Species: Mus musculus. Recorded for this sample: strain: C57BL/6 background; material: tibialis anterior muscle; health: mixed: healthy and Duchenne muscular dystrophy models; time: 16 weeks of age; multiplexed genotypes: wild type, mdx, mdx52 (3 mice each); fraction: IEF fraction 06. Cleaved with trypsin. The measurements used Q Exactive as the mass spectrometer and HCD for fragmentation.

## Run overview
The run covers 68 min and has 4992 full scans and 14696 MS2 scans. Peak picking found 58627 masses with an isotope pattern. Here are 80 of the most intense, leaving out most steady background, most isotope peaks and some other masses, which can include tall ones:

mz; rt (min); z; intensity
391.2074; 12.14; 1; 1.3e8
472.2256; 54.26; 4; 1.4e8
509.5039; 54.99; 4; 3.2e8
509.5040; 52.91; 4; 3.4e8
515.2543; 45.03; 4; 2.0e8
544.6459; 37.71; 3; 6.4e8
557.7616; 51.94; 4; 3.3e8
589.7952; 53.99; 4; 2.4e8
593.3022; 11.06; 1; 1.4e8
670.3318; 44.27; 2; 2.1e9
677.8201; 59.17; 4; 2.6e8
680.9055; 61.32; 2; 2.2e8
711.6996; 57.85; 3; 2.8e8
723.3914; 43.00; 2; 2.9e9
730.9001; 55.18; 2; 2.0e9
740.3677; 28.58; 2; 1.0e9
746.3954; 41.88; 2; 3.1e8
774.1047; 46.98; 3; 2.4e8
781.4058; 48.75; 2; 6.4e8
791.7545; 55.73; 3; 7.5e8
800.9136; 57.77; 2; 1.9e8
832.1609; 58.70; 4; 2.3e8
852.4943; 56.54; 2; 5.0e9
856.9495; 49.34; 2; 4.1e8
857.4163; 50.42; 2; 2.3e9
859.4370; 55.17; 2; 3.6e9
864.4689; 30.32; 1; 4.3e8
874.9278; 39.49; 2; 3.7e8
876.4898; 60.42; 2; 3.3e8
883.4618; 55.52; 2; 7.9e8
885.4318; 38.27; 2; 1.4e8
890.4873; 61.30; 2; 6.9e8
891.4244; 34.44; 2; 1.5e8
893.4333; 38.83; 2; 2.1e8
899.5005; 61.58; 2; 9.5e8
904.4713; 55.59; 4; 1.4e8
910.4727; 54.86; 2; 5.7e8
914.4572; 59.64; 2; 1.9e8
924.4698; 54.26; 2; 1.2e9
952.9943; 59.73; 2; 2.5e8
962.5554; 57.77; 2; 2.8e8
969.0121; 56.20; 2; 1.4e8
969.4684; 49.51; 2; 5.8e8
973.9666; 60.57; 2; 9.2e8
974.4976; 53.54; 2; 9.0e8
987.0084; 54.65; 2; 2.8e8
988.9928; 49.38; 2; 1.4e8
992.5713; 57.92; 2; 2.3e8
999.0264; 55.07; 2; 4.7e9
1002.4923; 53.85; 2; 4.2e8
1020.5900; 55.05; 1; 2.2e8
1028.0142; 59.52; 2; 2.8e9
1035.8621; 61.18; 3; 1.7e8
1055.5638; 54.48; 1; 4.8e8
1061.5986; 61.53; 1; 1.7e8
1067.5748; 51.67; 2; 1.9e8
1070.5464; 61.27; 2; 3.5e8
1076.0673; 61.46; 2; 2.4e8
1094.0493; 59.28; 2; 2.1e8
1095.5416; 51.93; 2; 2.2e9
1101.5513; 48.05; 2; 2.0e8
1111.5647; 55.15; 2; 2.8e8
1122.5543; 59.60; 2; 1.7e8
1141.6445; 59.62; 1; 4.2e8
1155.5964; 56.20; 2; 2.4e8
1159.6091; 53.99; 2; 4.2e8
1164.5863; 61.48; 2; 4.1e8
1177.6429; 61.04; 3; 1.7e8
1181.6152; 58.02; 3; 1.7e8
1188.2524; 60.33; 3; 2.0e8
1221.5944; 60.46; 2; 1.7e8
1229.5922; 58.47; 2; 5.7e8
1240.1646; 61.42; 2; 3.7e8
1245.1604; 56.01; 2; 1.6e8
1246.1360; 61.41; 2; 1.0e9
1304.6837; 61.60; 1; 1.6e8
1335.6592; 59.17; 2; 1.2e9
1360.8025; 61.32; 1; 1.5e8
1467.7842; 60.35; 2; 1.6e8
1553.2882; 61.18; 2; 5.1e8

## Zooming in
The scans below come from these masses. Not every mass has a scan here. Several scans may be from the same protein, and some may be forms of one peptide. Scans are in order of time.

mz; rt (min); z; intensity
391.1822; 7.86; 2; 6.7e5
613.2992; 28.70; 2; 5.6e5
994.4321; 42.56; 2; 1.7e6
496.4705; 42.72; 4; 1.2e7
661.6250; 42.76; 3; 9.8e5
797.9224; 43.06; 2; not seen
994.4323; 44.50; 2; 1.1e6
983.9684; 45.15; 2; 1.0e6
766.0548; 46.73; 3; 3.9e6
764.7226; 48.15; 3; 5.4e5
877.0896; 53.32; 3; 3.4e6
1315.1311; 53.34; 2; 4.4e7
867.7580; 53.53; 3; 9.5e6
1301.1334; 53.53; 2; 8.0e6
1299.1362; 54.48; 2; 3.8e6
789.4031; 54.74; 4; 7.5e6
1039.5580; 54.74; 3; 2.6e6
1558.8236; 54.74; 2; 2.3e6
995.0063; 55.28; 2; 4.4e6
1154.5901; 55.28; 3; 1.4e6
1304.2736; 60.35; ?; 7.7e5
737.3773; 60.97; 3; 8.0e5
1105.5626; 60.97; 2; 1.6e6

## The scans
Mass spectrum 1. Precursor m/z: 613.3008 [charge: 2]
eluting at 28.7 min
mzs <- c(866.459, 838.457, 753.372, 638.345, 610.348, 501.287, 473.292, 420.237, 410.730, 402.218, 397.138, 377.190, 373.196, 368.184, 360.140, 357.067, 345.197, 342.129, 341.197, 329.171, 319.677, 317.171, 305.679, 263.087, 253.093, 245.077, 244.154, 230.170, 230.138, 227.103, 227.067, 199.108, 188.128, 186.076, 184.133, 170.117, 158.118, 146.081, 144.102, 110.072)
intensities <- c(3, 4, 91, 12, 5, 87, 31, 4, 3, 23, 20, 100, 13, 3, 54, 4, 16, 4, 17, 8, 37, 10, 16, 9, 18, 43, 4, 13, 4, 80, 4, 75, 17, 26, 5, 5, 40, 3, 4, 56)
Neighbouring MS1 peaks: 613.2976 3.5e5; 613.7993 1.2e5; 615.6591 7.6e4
Marked peaks: {"y(2) +ED": 263.087, "y(3) +P": 360.140, "b(1) +[+229.1629]-D": 345.197, "b(2) +G": 402.218, "b(3) +V": 501.287, "b(4) +H": 638.345, "b(4)++": 319.677, "b(5) +D": 753.372, "b(5)++": 377.190, "b(6) +I": 866.459, "y(2)-H2O": 245.077, "y(3)-H2O": 342.129, "b(5)-H2O++": 368.184, "a(3)": 473.292, "a(4)": 610.348, "a(6)": 838.457, "PE-CO internal": 199.108, "PE internal": 227.103, "HD internal": 253.093, "imm(H)": 110.072, "cleaved tag": 230.170}
Best hit: [+229.1629]-DGVHDIPED [99%]

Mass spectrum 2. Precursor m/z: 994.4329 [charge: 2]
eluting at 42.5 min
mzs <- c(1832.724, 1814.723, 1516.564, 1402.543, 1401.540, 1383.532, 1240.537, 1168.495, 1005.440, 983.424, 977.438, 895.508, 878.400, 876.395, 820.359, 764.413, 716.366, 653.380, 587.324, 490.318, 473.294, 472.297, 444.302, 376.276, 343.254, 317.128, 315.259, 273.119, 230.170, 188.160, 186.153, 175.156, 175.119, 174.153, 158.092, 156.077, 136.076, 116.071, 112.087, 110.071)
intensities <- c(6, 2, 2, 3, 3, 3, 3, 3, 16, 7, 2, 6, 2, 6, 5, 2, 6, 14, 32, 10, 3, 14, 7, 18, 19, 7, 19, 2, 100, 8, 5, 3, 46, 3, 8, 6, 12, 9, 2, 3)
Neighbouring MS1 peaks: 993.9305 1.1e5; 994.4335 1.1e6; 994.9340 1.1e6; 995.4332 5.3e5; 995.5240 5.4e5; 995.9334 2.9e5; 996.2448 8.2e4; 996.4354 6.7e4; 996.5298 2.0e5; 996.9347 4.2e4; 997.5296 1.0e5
Marked peaks: {"y(1) +R": 175.119, "y(7)": 820.359, "y(8) +Y": 983.424, "y(11) +EC[+57.0215]E": 1401.540, "y(12) +D": 1516.564, "b(1) +[+229.1629]-L": 343.254, "b(2) +E": 472.297, "b(3) +D": 587.324, "b(4) +E": 716.366, "b(5) +C[+57.0215]": 876.395, "b(6) +E": 1005.440, "b(7) +Y": 1168.495, "y(1)-NH3": 158.092, "y(2)-NH3": 273.119, "y(11)-H2O": 1383.532, "a(1)": 315.259, "a(2)": 444.302, "a(6)": 977.438, "C[+57.0215]GV internal": 317.128, "imm(R-NH3)": 112.087, "imm(Y)": 136.076, "cleaved tag": 230.170, "y(11) isotope": 1402.543}
Best hit: [+229.1629]-LEDEC[+57.0215]EYAC[+57.0215]GVE[+14.0157]DR [80%]

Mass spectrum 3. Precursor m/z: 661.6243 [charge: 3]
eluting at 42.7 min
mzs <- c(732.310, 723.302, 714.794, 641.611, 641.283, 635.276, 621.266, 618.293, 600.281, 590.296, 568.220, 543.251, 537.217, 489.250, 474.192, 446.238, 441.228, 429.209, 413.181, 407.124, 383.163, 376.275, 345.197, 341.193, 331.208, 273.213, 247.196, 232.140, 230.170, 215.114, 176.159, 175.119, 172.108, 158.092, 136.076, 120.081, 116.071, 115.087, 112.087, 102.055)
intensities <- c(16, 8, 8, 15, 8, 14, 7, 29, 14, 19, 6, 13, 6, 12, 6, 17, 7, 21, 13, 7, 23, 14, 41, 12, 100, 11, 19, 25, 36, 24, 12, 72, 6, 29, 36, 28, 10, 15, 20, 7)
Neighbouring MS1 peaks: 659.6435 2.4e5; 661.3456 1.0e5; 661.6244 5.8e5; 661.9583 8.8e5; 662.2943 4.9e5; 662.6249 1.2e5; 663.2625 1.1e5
Marked peaks: {"y(1) +R": 175.119, "y(2) +G": 232.140, "y(3) +V": 331.208, "y(7)++": 413.181, "b(1) +[+229.1629]-D": 345.197, "b(3) +SG": 489.250, "b(4) +E": 618.293, "y(1)-NH3": 158.092, "y(2)-NH3": 215.114, "b(4)-H2O": 600.281, "a(4)": 590.296, "imm(E)": 102.055, "imm(R-NH3)": 112.087, "imm(F)": 120.081, "imm(Y)": 136.076, "cleaved tag": 230.170}
Best hit: [+229.1629]-DSGEYTFEVQNDVGR with a calcium ion in place of two protons (+37.947 Da) (unlocalised) [90%]

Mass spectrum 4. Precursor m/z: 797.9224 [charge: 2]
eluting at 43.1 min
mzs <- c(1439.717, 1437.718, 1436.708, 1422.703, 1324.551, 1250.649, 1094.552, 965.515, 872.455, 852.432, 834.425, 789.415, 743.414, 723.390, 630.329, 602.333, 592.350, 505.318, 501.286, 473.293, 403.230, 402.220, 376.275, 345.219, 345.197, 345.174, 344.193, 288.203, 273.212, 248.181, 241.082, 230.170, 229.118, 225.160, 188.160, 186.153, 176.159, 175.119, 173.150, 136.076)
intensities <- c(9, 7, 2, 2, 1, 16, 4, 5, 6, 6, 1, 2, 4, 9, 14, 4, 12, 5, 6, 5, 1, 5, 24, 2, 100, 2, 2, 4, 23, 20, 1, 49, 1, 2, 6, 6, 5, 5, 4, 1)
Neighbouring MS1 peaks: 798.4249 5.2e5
Marked peaks: {"y(1) +K[+229.1629]": 376.275, "y(2) +E": 505.318, "y(3) +S": 592.350, "y(4) +M": 723.390, "y(5) +E": 852.432, "y(6) +I": 965.515, "y(7) +E": 1094.552, "y(9) +GV": 1250.649, "b(1) +[+229.1629]-N[+0.9840]": 345.197, "b(2) +G": 402.220, "b(3) +V": 501.286, "b(4) +E": 630.329, "b(5) +I": 743.414, "b(6) +E": 872.455, "y(5)-H2O": 834.425, "a(3)": 473.293, "a(4)": 602.333, "precursor-NH3++": 789.415, "VE internal": 229.118, "cleaved tag": 230.170}
Best hit: [+229.1629]-N[+0.9840]GVEIEMSEK[+229.1629] [99%]

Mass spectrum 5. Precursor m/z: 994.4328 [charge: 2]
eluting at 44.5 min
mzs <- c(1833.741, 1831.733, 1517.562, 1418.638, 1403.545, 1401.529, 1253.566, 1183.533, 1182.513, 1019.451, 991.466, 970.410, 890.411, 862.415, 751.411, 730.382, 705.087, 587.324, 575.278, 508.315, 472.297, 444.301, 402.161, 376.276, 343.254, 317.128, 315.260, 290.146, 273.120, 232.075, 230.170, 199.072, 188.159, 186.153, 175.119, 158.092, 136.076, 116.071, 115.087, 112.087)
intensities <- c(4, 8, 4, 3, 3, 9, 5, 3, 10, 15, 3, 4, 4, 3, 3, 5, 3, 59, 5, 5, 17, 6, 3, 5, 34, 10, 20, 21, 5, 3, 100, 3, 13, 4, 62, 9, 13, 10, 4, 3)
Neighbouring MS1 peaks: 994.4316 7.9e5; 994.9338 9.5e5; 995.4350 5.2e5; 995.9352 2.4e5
Marked peaks: {"y(1) +R": 175.119, "y(2) +D": 290.146, "y(5) +GVE": 575.278, "y(11)": 1401.529, "b(1) +[+229.1629]-L": 343.254, "b(2) +E": 472.297, "b(3) +D": 587.324, "b(4) +E[+14.0157]": 730.382, "b(5) +C[+57.0215]": 890.411, "b(6) +E": 1019.451, "b(7) +Y": 1182.513, "b(8) +A": 1253.566, "y(1)-NH3": 158.092, "y(2)-NH3": 273.120, "y(3)-NH3": 402.161, "a(1)": 315.260, "a(2)": 444.301, "a(5)": 862.415, "a(6)": 991.466, "AC[+57.0215] internal": 232.075, "C[+57.0215]GV internal": 317.128, "imm(R-NH3)": 112.087, "imm(Y)": 136.076, "cleaved tag": 230.170}
Best hit: [+229.1629]-LEDE[+14.0157]C[+57.0215]EYAC[+57.0215]GVEDR [90%]

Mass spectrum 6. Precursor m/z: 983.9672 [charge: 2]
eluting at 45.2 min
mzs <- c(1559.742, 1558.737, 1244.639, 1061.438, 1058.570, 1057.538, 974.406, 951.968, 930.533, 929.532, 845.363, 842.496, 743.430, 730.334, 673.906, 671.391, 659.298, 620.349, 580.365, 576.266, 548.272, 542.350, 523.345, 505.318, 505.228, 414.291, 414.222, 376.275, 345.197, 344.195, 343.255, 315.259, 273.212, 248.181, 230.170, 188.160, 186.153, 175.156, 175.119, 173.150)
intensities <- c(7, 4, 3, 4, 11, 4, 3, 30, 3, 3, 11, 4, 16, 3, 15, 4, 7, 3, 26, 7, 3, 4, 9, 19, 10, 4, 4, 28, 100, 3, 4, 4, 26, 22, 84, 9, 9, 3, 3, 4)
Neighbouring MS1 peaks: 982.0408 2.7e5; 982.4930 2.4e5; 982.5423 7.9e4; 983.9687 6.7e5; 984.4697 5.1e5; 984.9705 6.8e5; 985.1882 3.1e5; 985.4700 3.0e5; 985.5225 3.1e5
Marked peaks: {"y(1) +K[+229.1629]": 376.275, "y(2) +F": 523.345, "y(3) +G": 580.365, "y(4) +Y": 743.430, "y(5) +V": 842.496, "y(6) +S": 929.532, "y(7) +E": 1058.570, "y(9) +AD": 1244.639, "b(1) +[+229.1629]-N[+0.9840]": 345.197, "b(2) +C[+57.0215]": 505.228, "b(3) +A": 576.266, "y(12)-CH4SO": 1558.737, "b(4)-CH4SO": 659.298, "b(6)-CH4SO": 845.363, "b(7)-CH4SO": 974.406, "b(8)-CH4SO": 1061.438, "a(3)": 548.272, "precursor-CH4SO++": 951.968, "cleaved tag": 230.170, "y(6) isotope": 930.533, "y(12)-CH4SO isotope": 1559.742}
Best hit: [+229.1629]-N[+0.9840]C[+57.0215]AM[+15.9949]ADESVYGFK[+229.1629] [99%]

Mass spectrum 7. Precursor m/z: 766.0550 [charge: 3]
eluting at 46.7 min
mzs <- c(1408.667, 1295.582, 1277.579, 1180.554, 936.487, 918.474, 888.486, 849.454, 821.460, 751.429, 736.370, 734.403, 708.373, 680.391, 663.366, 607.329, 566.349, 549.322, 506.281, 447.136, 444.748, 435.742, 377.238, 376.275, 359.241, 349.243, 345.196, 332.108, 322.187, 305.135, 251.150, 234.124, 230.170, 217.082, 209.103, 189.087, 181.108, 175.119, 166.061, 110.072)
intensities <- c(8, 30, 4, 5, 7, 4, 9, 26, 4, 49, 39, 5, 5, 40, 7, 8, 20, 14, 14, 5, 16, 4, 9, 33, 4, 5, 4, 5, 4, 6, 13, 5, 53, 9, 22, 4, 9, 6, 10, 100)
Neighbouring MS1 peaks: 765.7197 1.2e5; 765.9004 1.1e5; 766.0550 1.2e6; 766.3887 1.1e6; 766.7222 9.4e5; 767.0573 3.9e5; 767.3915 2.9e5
Marked peaks: {"y(1) +K[+229.1629]": 376.275, "y(2) +W[+3.9949]": 566.349, "y(3) +N": 680.391, "y(4) +A": 751.429, "y(5) +H": 888.486, "y(5)++": 444.748, "b(1) +[+229.1629]-F": 377.238, "b(2) +E": 506.281, "b(3) +T": 607.329, "b(4) +E": 736.370, "b(5) +I": 849.454, "b(6) +S": 936.487, "b(8) +ED": 1180.554, "b(9) +D": 1295.582, "b(10) +I": 1408.667, "y(2)-NH3": 549.322, "y(3)-NH3": 663.366, "y(4)-NH3": 734.403, "b(6)-H2O": 918.474, "b(9)-H2O": 1277.579, "a(1)": 349.243, "a(4)": 708.373, "a(5)": 821.460, "HA-CO internal": 181.108, "SE-CO internal": 189.087, "HA internal": 209.103, "SE internal": 217.082, "IH internal": 251.150, "IHA internal": 322.187, "SED internal": 332.108, "SEDD internal": 447.136, "imm(H)": 110.072, "cleaved tag": 230.170}
Best hit: [+229.1629]-FETEISEDDIHANW[+3.9949]K[+229.1629] [90%]

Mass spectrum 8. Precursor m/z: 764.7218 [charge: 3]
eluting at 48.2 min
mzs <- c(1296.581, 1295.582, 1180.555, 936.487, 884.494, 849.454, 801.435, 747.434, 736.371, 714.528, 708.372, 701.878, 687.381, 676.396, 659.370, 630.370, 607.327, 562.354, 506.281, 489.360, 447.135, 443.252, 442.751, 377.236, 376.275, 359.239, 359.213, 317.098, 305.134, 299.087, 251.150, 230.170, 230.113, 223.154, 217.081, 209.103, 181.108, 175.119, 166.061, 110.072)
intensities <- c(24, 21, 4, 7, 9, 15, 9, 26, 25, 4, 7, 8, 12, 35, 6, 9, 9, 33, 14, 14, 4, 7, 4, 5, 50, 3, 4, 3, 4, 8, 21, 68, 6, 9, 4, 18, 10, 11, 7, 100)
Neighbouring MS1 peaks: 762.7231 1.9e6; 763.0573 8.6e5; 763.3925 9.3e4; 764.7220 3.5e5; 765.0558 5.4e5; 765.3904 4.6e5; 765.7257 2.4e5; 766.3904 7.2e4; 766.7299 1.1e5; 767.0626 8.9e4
Relative to scan 7, this peptide measures about 4.00 Da lighter. Recurring here: that scan's b(2), b(3), b(4), b(5), b(6), b(8), b(9) and y(1). Moved by the same mass, divided by the ion's charge: that scan's y(2) to 562.354, y(3) to 676.396, y(4) to 747.434, y(5) to 884.494, y(5)++ to 442.751.
Marked peaks: {"y(1) +K[+229.1629]": 376.275, "y(2) +W": 562.354, "y(3) +N": 676.396, "y(4) +A": 747.434, "y(5) +H": 884.494, "y(5)++": 442.751, "b(1) +[+229.1629]-F": 377.236, "b(2) +E": 506.281, "b(3) +T": 607.327, "b(4) +E": 736.371, "b(5) +I": 849.454, "b(6) +S": 936.487, "b(8) +ED": 1180.555, "b(9) +D": 1295.582, "y(3)-NH3": 659.370, "a(4)": 708.372, "HA-CO internal": 181.108, "HA internal": 209.103, "SE internal": 217.081, "IH-CO internal": 223.154, "IH internal": 251.150, "SEDD internal": 447.135, "imm(H)": 110.072, "cleaved tag": 230.170, "b(9) isotope": 1296.581}
Best hit: [+229.1629]-FETEISEDDIHANWK[+229.1629] [99%]

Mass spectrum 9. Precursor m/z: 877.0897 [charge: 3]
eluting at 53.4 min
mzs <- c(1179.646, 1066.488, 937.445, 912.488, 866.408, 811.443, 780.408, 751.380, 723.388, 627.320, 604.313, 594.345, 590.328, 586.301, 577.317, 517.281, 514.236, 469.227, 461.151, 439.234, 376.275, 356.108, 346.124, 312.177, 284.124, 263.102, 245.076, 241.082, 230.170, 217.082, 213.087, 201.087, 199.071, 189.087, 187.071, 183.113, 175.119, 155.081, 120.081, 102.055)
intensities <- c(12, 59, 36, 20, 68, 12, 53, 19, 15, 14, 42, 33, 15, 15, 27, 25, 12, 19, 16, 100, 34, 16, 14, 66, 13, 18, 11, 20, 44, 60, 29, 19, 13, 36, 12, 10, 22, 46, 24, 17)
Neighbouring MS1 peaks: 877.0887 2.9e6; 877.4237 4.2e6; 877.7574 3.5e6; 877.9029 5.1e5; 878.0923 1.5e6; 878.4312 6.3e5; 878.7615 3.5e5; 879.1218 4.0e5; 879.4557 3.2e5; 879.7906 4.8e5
Marked peaks: {"y(1) +K[+229.1629]": 376.275, "y(2) +W[+31.9898]": 594.345, "y(3) +E": 723.388, "y(4) +G": 780.408, "y(5)++ +P": 439.234, "b(3) +[+229.1629]-ESA": 517.281, "b(4) +S": 604.313, "b(5) +F": 751.380, "b(6) +D": 866.408, "b(7) +A": 937.445, "b(8) +E": 1066.488, "y(2)-NH3": 577.317, "b(4)-H2O": 586.301, "PG internal": 155.081, "DA internal": 187.071, "SE-CO internal": 189.087, "SE-H2O internal": 199.071, "AE internal": 201.087, "SE internal": 217.082, "ED internal": 245.076, "FD internal": 263.102, "PGE internal": 284.124, "SEE internal": 346.124, "SEED internal": 461.151, "imm(E)": 102.055, "imm(F)": 120.081, "cleaved tag": 230.170}
Best hit: [+229.1629]-ESASFDAEISEEDIPGEW[+31.9898]K[+229.1629] [90%]

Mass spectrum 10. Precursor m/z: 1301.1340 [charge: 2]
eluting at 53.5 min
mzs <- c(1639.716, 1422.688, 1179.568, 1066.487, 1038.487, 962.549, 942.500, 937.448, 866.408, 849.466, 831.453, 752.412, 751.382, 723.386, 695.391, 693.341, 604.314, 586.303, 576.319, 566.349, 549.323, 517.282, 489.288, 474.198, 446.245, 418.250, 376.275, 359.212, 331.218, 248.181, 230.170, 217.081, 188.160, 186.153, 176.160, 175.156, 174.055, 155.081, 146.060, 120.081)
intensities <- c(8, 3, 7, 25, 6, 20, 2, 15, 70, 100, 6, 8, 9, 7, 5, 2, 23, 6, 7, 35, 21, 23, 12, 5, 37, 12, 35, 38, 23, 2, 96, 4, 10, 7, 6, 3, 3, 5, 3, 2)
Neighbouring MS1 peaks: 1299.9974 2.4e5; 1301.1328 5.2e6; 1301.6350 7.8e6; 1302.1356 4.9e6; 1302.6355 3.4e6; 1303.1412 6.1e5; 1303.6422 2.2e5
Relative to scan 9, the neutral mass is about 27.99 Da lighter. Shared peaks include scan 9's b(3), b(4), b(5), b(6), b(7), b(8) and y(1). Shifted by that mass: scan 9's y(2) to 566.349, y(3) to 695.391, y(4) to 752.412.
Marked peaks: {"y(1) +K[+229.1629]": 376.275, "y(2) +W[+3.9949]": 566.349, "y(3) +E": 695.391, "y(4) +G": 752.412, "y(5) +P": 849.466, "y(6) +I": 962.549, "y(10)": 1422.688, "b(1) +[+229.1629]-E": 359.212, "b(2) +S": 446.245, "b(3) +A": 517.282, "b(4) +S": 604.314, "b(5) +F": 751.382, "b(6) +D": 866.408, "b(7) +A": 937.448, "b(8) +E": 1066.487, "b(9) +I": 1179.568, "b(13)": 1639.716, "y(2)-NH3": 549.323, "y(5)-H2O": 831.453, "b(4)-H2O": 586.303, "a(1)": 331.218, "a(2)": 418.250, "a(3)": 489.288, "a(4)": 576.319, "a(5)": 723.386, "a(8)": 1038.487, "PG internal": 155.081, "SE internal": 217.081, "PGEW[+3.9949] internal": 474.198, "imm(F)": 120.081, "cleaved tag": 230.170}
Best hit: [+229.1629]-ESASFDAEISEEDIPGEW[+3.9949]K[+229.1629] [90%]

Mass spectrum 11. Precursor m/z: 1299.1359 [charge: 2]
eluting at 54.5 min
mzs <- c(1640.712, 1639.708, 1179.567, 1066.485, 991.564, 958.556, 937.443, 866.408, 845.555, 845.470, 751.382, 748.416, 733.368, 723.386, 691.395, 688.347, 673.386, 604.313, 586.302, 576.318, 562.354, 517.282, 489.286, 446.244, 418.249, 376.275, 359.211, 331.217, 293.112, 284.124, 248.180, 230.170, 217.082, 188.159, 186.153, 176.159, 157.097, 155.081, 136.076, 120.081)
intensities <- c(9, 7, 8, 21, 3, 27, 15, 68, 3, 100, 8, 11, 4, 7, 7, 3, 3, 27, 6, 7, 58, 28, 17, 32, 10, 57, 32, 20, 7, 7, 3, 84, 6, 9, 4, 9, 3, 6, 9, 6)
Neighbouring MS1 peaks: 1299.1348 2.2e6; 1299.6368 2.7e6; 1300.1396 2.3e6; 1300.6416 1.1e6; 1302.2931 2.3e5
Against scan 10, the neutral mass is about 4.00 Da lighter. The peaks in common include scan 10's b(4), b(5), b(6), b(7), b(8), b(9), b(13) and y(1). Moved by the same mass: scan 10's y(2) to 562.354, y(3) to 691.395, y(4) to 748.416, y(5) to 845.470, y(6) to 958.556.
Marked peaks: {"y(1) +K[+229.1629]": 376.275, "y(2) +W": 562.354, "y(3) +E": 691.395, "y(4) +G": 748.416, "y(5) +P": 845.470, "y(6) +I": 958.556, "b(1) +[+229.1629]-E": 359.211, "b(2) +S": 446.244, "b(3) +A": 517.282, "b(4) +S": 604.313, "b(5) +F": 751.382, "b(6) +D": 866.408, "b(7) +A": 937.443, "b(8) +E": 1066.485, "b(9) +I": 1179.567, "b(13)": 1639.708, "y(3)-H2O": 673.386, "b(4)-H2O": 586.302, "b(5)-H2O": 733.368, "a(1)": 331.217, "a(2)": 418.249, "a(3)": 489.286, "a(4)": 576.318, "a(5)": 723.386, "PG internal": 155.081, "SE internal": 217.082, "PGE internal": 284.124, "imm(F)": 120.081, "cleaved tag": 230.170, "b(13) isotope": 1640.712}
Best hit: [+229.1629]-ESASFDAEISEEDIPGEWK[+229.1629] [99%]

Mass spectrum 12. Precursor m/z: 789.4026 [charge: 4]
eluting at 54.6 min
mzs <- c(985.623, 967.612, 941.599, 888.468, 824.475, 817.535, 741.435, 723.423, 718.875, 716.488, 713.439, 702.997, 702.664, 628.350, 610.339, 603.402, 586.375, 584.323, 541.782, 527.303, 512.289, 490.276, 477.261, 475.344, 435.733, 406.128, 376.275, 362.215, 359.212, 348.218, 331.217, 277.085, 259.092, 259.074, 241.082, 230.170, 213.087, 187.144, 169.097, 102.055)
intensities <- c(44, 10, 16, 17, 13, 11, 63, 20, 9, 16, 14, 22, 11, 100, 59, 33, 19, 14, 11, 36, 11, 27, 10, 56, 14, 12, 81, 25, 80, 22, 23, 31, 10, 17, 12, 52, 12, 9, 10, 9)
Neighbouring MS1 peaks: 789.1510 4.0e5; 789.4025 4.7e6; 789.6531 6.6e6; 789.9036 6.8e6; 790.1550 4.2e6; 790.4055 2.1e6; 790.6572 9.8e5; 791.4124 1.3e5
Marked peaks: {"y(1) +K[+229.1629]": 376.275, "y(2) +V": 475.344, "y(3) +Q": 603.402, "y(4) +L": 716.488, "y(5) +T": 817.535, "y(7) +PA": 985.623, "b(1) +[+229.1629]-E": 359.212, "b(3) +PA": 527.303, "b(4) +T": 628.350, "b(5) +I": 741.435, "b(6) +M[+15.9949]": 888.468, "y(3)-NH3": 586.375, "y(7)-H2O": 967.612, "b(4)-H2O": 610.339, "b(5)-H2O": 723.423, "b(6)-CH4SO": 824.475, "a(1)": 331.217, "a(5)": 713.439, "PA internal": 169.097, "DP internal": 213.087, "EE-H2O internal": 241.082, "M[+15.9949]E-H2O internal": 259.074, "EE internal": 259.092, "M[+15.9949]E internal": 277.085, "M[+15.9949]EE internal": 406.128, "imm(E)": 102.055, "cleaved tag": 230.170}
Best hit: [+229.1629]-EPATIM[+15.9949]EEAVSIDVTQGDPATLQVK[+229.1629], carrying a calcium ion in place of two protons (+37.947 Da) at an undetermined site [40%]

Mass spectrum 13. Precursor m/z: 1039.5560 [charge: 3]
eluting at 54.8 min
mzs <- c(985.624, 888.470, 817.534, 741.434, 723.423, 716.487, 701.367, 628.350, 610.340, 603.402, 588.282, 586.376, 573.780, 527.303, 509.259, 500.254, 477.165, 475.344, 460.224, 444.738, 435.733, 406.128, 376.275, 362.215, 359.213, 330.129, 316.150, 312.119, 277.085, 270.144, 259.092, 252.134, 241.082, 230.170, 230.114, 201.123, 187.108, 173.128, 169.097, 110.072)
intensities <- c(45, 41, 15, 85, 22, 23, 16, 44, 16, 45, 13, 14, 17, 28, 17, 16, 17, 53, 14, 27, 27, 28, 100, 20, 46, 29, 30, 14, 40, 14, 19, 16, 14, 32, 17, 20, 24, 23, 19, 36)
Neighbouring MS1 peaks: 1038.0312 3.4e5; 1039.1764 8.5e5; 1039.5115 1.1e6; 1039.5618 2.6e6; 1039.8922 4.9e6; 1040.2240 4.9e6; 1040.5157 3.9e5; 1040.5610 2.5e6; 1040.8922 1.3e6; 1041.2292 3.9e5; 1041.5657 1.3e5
Marked peaks: {"y(1) +K[+229.1629]": 376.275, "y(2) +V": 475.344, "y(3) +Q": 603.402, "y(4) +L": 716.487, "y(5) +T": 817.534, "y(7) +PA": 985.624, "b(1) +[+229.1629]-E": 359.213, "b(3) +PA": 527.303, "b(4) +T": 628.350, "b(5) +I": 741.434, "b(6) +M[+15.9949]": 888.470, "y(3)-NH3": 586.376, "b(4)-H2O": 610.340, "b(5)-H2O": 723.423, "PA internal": 169.097, "SI-CO internal": 173.128, "VS internal": 187.108, "SI internal": 201.123, "TQ internal": 230.114, "EE-H2O internal": 241.082, "PAT-H2O internal": 252.134, "EE internal": 259.092, "PAT internal": 270.144, "M[+15.9949]E internal": 277.085, "EEA-H2O internal": 312.119, "SID internal": 316.150, "EEA internal": 330.129, "M[+15.9949]EE internal": 406.128, "M[+15.9949]EEA internal": 477.165, "cleaved tag": 230.170}
Best hit: [+229.1629]-EPATIM[+15.9949]EEAVSIDVTQGDPATLQVK[+229.1629] [90%]

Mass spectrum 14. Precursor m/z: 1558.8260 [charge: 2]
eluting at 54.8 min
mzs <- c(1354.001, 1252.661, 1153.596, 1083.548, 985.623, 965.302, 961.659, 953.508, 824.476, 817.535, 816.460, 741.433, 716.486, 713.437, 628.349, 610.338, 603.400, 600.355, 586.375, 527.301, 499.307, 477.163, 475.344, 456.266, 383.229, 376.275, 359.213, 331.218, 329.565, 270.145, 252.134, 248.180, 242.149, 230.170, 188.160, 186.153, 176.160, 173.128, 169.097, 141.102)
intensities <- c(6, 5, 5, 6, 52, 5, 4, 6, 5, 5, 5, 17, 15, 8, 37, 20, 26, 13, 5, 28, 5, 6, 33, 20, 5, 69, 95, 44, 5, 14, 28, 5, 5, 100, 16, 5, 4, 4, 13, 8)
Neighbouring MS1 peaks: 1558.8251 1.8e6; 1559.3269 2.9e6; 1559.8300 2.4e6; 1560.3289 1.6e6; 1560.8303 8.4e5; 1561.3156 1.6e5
Same neutral mass as scan 13, in a different charge state and at about the same time. Shared peaks include scan 13's b(4), b(5), y(1), y(2), y(3), y(4), y(5) and y(7).
Marked peaks: {"y(1) +K[+229.1629]": 376.275, "y(2) +V": 475.344, "y(3) +Q": 603.400, "y(4) +L": 716.486, "y(5) +T": 817.535, "y(7) +PA": 985.623, "b(1) +[+229.1629]-E": 359.213, "b(2) +P": 456.266, "b(3) +A": 527.301, "b(4) +T": 628.349, "b(5) +I": 741.433, "y(3)-NH3": 586.375, "b(4)-H2O": 610.338, "b(6)-CH4SO": 824.476, "b(7)-CH4SO": 953.508, "b(9)-CH4SO": 1153.596, "b(10)-CH4SO": 1252.661, "a(1)": 331.218, "a(3)": 499.307, "a(4)": 600.355, "a(5)": 713.437, "PA-CO internal": 141.102, "PA internal": 169.097, "LQ internal": 242.149, "PAT-H2O internal": 252.134, "PAT internal": 270.145, "PATI internal": 383.229, "M[+15.9949]EEA internal": 477.163, "cleaved tag": 230.170}
Best hit: [+229.1629]-EPATIM[+15.9949]EEAVSIDVTQGDPATLQVK[+229.1629] [90%]

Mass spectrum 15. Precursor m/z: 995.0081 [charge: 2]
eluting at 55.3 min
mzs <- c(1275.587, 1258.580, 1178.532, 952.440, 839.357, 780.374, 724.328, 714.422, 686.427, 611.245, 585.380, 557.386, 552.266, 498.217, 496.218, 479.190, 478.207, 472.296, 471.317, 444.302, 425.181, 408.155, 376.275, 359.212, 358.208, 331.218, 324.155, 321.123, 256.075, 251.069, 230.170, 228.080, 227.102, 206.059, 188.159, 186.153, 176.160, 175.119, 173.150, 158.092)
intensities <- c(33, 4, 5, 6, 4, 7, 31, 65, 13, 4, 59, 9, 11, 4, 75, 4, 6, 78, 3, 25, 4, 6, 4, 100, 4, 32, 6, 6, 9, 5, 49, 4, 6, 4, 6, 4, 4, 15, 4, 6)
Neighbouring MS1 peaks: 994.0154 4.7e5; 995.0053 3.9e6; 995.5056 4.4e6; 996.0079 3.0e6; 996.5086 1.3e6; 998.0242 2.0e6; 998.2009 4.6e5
Marked peaks: {"y(1) +R": 175.119, "y(3) +SM[+31.9898]": 425.181, "y(4) +A": 496.218, "y(5) +D": 611.245, "y(6) +L": 724.328, "y(7) +D": 839.357, "y(8) +I": 952.440, "y(10) +PE": 1178.532, "y(11) +P": 1275.587, "b(1) +[+229.1629]-E": 359.212, "b(2) +I": 472.296, "b(3) +L": 585.380, "b(4) +E": 714.422, "y(1)-NH3": 158.092, "y(2)-NH3": 321.123, "y(3)-NH3": 408.155, "y(4)-H2O": 478.207, "y(4)-NH3": 479.190, "a(1)": 331.218, "a(2)": 444.302, "a(3)": 557.386, "a(4)": 686.427, "EP internal": 227.102, "SM[+31.9898] internal": 251.069, "EPP internal": 324.155, "PPEID internal": 552.266, "cleaved tag": 230.170}
Best hit: [+229.1629]-EILEPPEIDLDASM[+31.9898]R [90%]

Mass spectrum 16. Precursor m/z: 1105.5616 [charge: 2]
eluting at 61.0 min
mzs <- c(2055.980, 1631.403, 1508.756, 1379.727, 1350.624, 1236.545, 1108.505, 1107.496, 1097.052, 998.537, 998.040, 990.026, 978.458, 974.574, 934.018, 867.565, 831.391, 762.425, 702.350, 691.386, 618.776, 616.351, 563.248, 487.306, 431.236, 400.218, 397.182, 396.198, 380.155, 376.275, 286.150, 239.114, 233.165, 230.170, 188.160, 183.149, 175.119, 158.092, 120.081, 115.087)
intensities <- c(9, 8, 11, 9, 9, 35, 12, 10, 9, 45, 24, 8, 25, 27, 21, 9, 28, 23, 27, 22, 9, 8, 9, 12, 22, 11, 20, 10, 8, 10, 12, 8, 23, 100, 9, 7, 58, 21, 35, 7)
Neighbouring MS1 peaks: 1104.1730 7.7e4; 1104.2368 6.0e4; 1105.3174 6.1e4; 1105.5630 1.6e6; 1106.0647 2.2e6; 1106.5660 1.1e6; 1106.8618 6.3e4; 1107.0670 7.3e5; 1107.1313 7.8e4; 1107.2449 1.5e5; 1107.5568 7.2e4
Marked peaks: {"y(1) +R": 175.119, "y(3) +QQ": 431.236, "y(5) +FI": 691.386, "y(6) +A": 762.425, "y(8) +LV": 974.574, "y(11) +FEE": 1379.727, "y(12) +E": 1508.756, "b(3) +[+229.1629]-DEK[+100.0160]": 702.350, "b(4) +E": 831.391, "b(5) +F": 978.458, "b(6) +E": 1107.496, "b(7) +E": 1236.545, "b(7)++": 618.776, "y(1)-NH3": 158.092, "y(2)-NH3": 286.150, "precursor-NH3++": 1097.052, "imm(F)": 120.081, "cleaved tag": 230.170, "b(6) isotope": 1108.505}
Best hit: [+229.1629]-DEK[+100.0160]EFEELVAFIQQR [90%]

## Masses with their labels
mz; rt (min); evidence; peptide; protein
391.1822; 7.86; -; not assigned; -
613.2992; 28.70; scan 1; [+229.1629]-DGVHDIPED; Ttn
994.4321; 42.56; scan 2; [+229.1629]-LEDEC[+57.0215]EYAC[+57.0215]GVE[+14.0157]DR (uncertain); Ttn, if the peptide is right
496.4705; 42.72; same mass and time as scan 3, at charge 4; [+229.1629]-DSGEYTFEVQNDVGR, carrying a calcium ion in place of two protons (+37.947 Da) at an undetermined site; Ttn
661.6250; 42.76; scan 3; [+229.1629]-DSGEYTFEVQNDVGR and a calcium ion in place of two protons (+37.947 Da), position not fixed by the fragments; Ttn
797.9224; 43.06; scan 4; [+229.1629]-N[+0.9840]GVEIEMSEK[+229.1629]; Ttn
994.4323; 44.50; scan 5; [+229.1629]-LEDE[+14.0157]C[+57.0215]EYAC[+57.0215]GVEDR; Ttn
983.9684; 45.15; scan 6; [+229.1629]-N[+0.9840]C[+57.0215]AM[+15.9949]ADESVYGFK[+229.1629]; Ttn
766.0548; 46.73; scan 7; [+229.1629]-FETEISEDDIHANW[+3.9949]K[+229.1629]; Ttn
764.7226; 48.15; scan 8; [+229.1629]-FETEISEDDIHANWK[+229.1629]; Ttn
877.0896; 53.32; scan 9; [+229.1629]-ESASFDAEISEEDIPGEW[+31.9898]K[+229.1629]; Ttn
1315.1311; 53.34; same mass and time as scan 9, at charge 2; [+229.1629]-ESASFDAEISEEDIPGEW[+31.9898]K[+229.1629]; Ttn
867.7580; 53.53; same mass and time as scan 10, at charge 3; [+229.1629]-ESASFDAEISEEDIPGEW[+3.9949]K[+229.1629]; Ttn
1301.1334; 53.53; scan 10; [+229.1629]-ESASFDAEISEEDIPGEW[+3.9949]K[+229.1629]; Ttn
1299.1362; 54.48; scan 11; [+229.1629]-ESASFDAEISEEDIPGEWK[+229.1629]; Ttn
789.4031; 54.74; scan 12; [+229.1629]-EPATIM[+15.9949]EEAVSIDVTQGDPATLQVK[+229.1629], carrying a calcium ion in place of two protons (+37.947 Da) at an undetermined site (only a guess); Ttn, if the peptide is right
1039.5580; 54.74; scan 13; [+229.1629]-EPATIM[+15.9949]EEAVSIDVTQGDPATLQVK[+229.1629]; Ttn
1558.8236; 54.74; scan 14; [+229.1629]-EPATIM[+15.9949]EEAVSIDVTQGDPATLQVK[+229.1629]; Ttn
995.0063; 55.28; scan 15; [+229.1629]-EILEPPEIDLDASM[+31.9898]R; Ttn
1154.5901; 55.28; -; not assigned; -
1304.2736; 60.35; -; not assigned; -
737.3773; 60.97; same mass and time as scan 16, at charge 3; [+229.1629]-DEK[+100.0160]EFEELVAFIQQR; Ttn
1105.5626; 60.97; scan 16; [+229.1629]-DEK[+100.0160]EFEELVAFIQQR; Ttn

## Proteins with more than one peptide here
- Scans 1, 3, 4, 5, 6, 7, 8, 9, 10, 11, 13, 14, 15 and 16: 10 peptides of Titin (Ttn, A2ASS6). These scans cover residues 2774-2786, 2923-2932, 5465-5489, 5533-5547, 9523-9537, 13201-13219, 13915-13929, 14675-14688, 17645-17653 and 20388-20402 of its 35213 residues. Scans 2 and 12 may belong here too.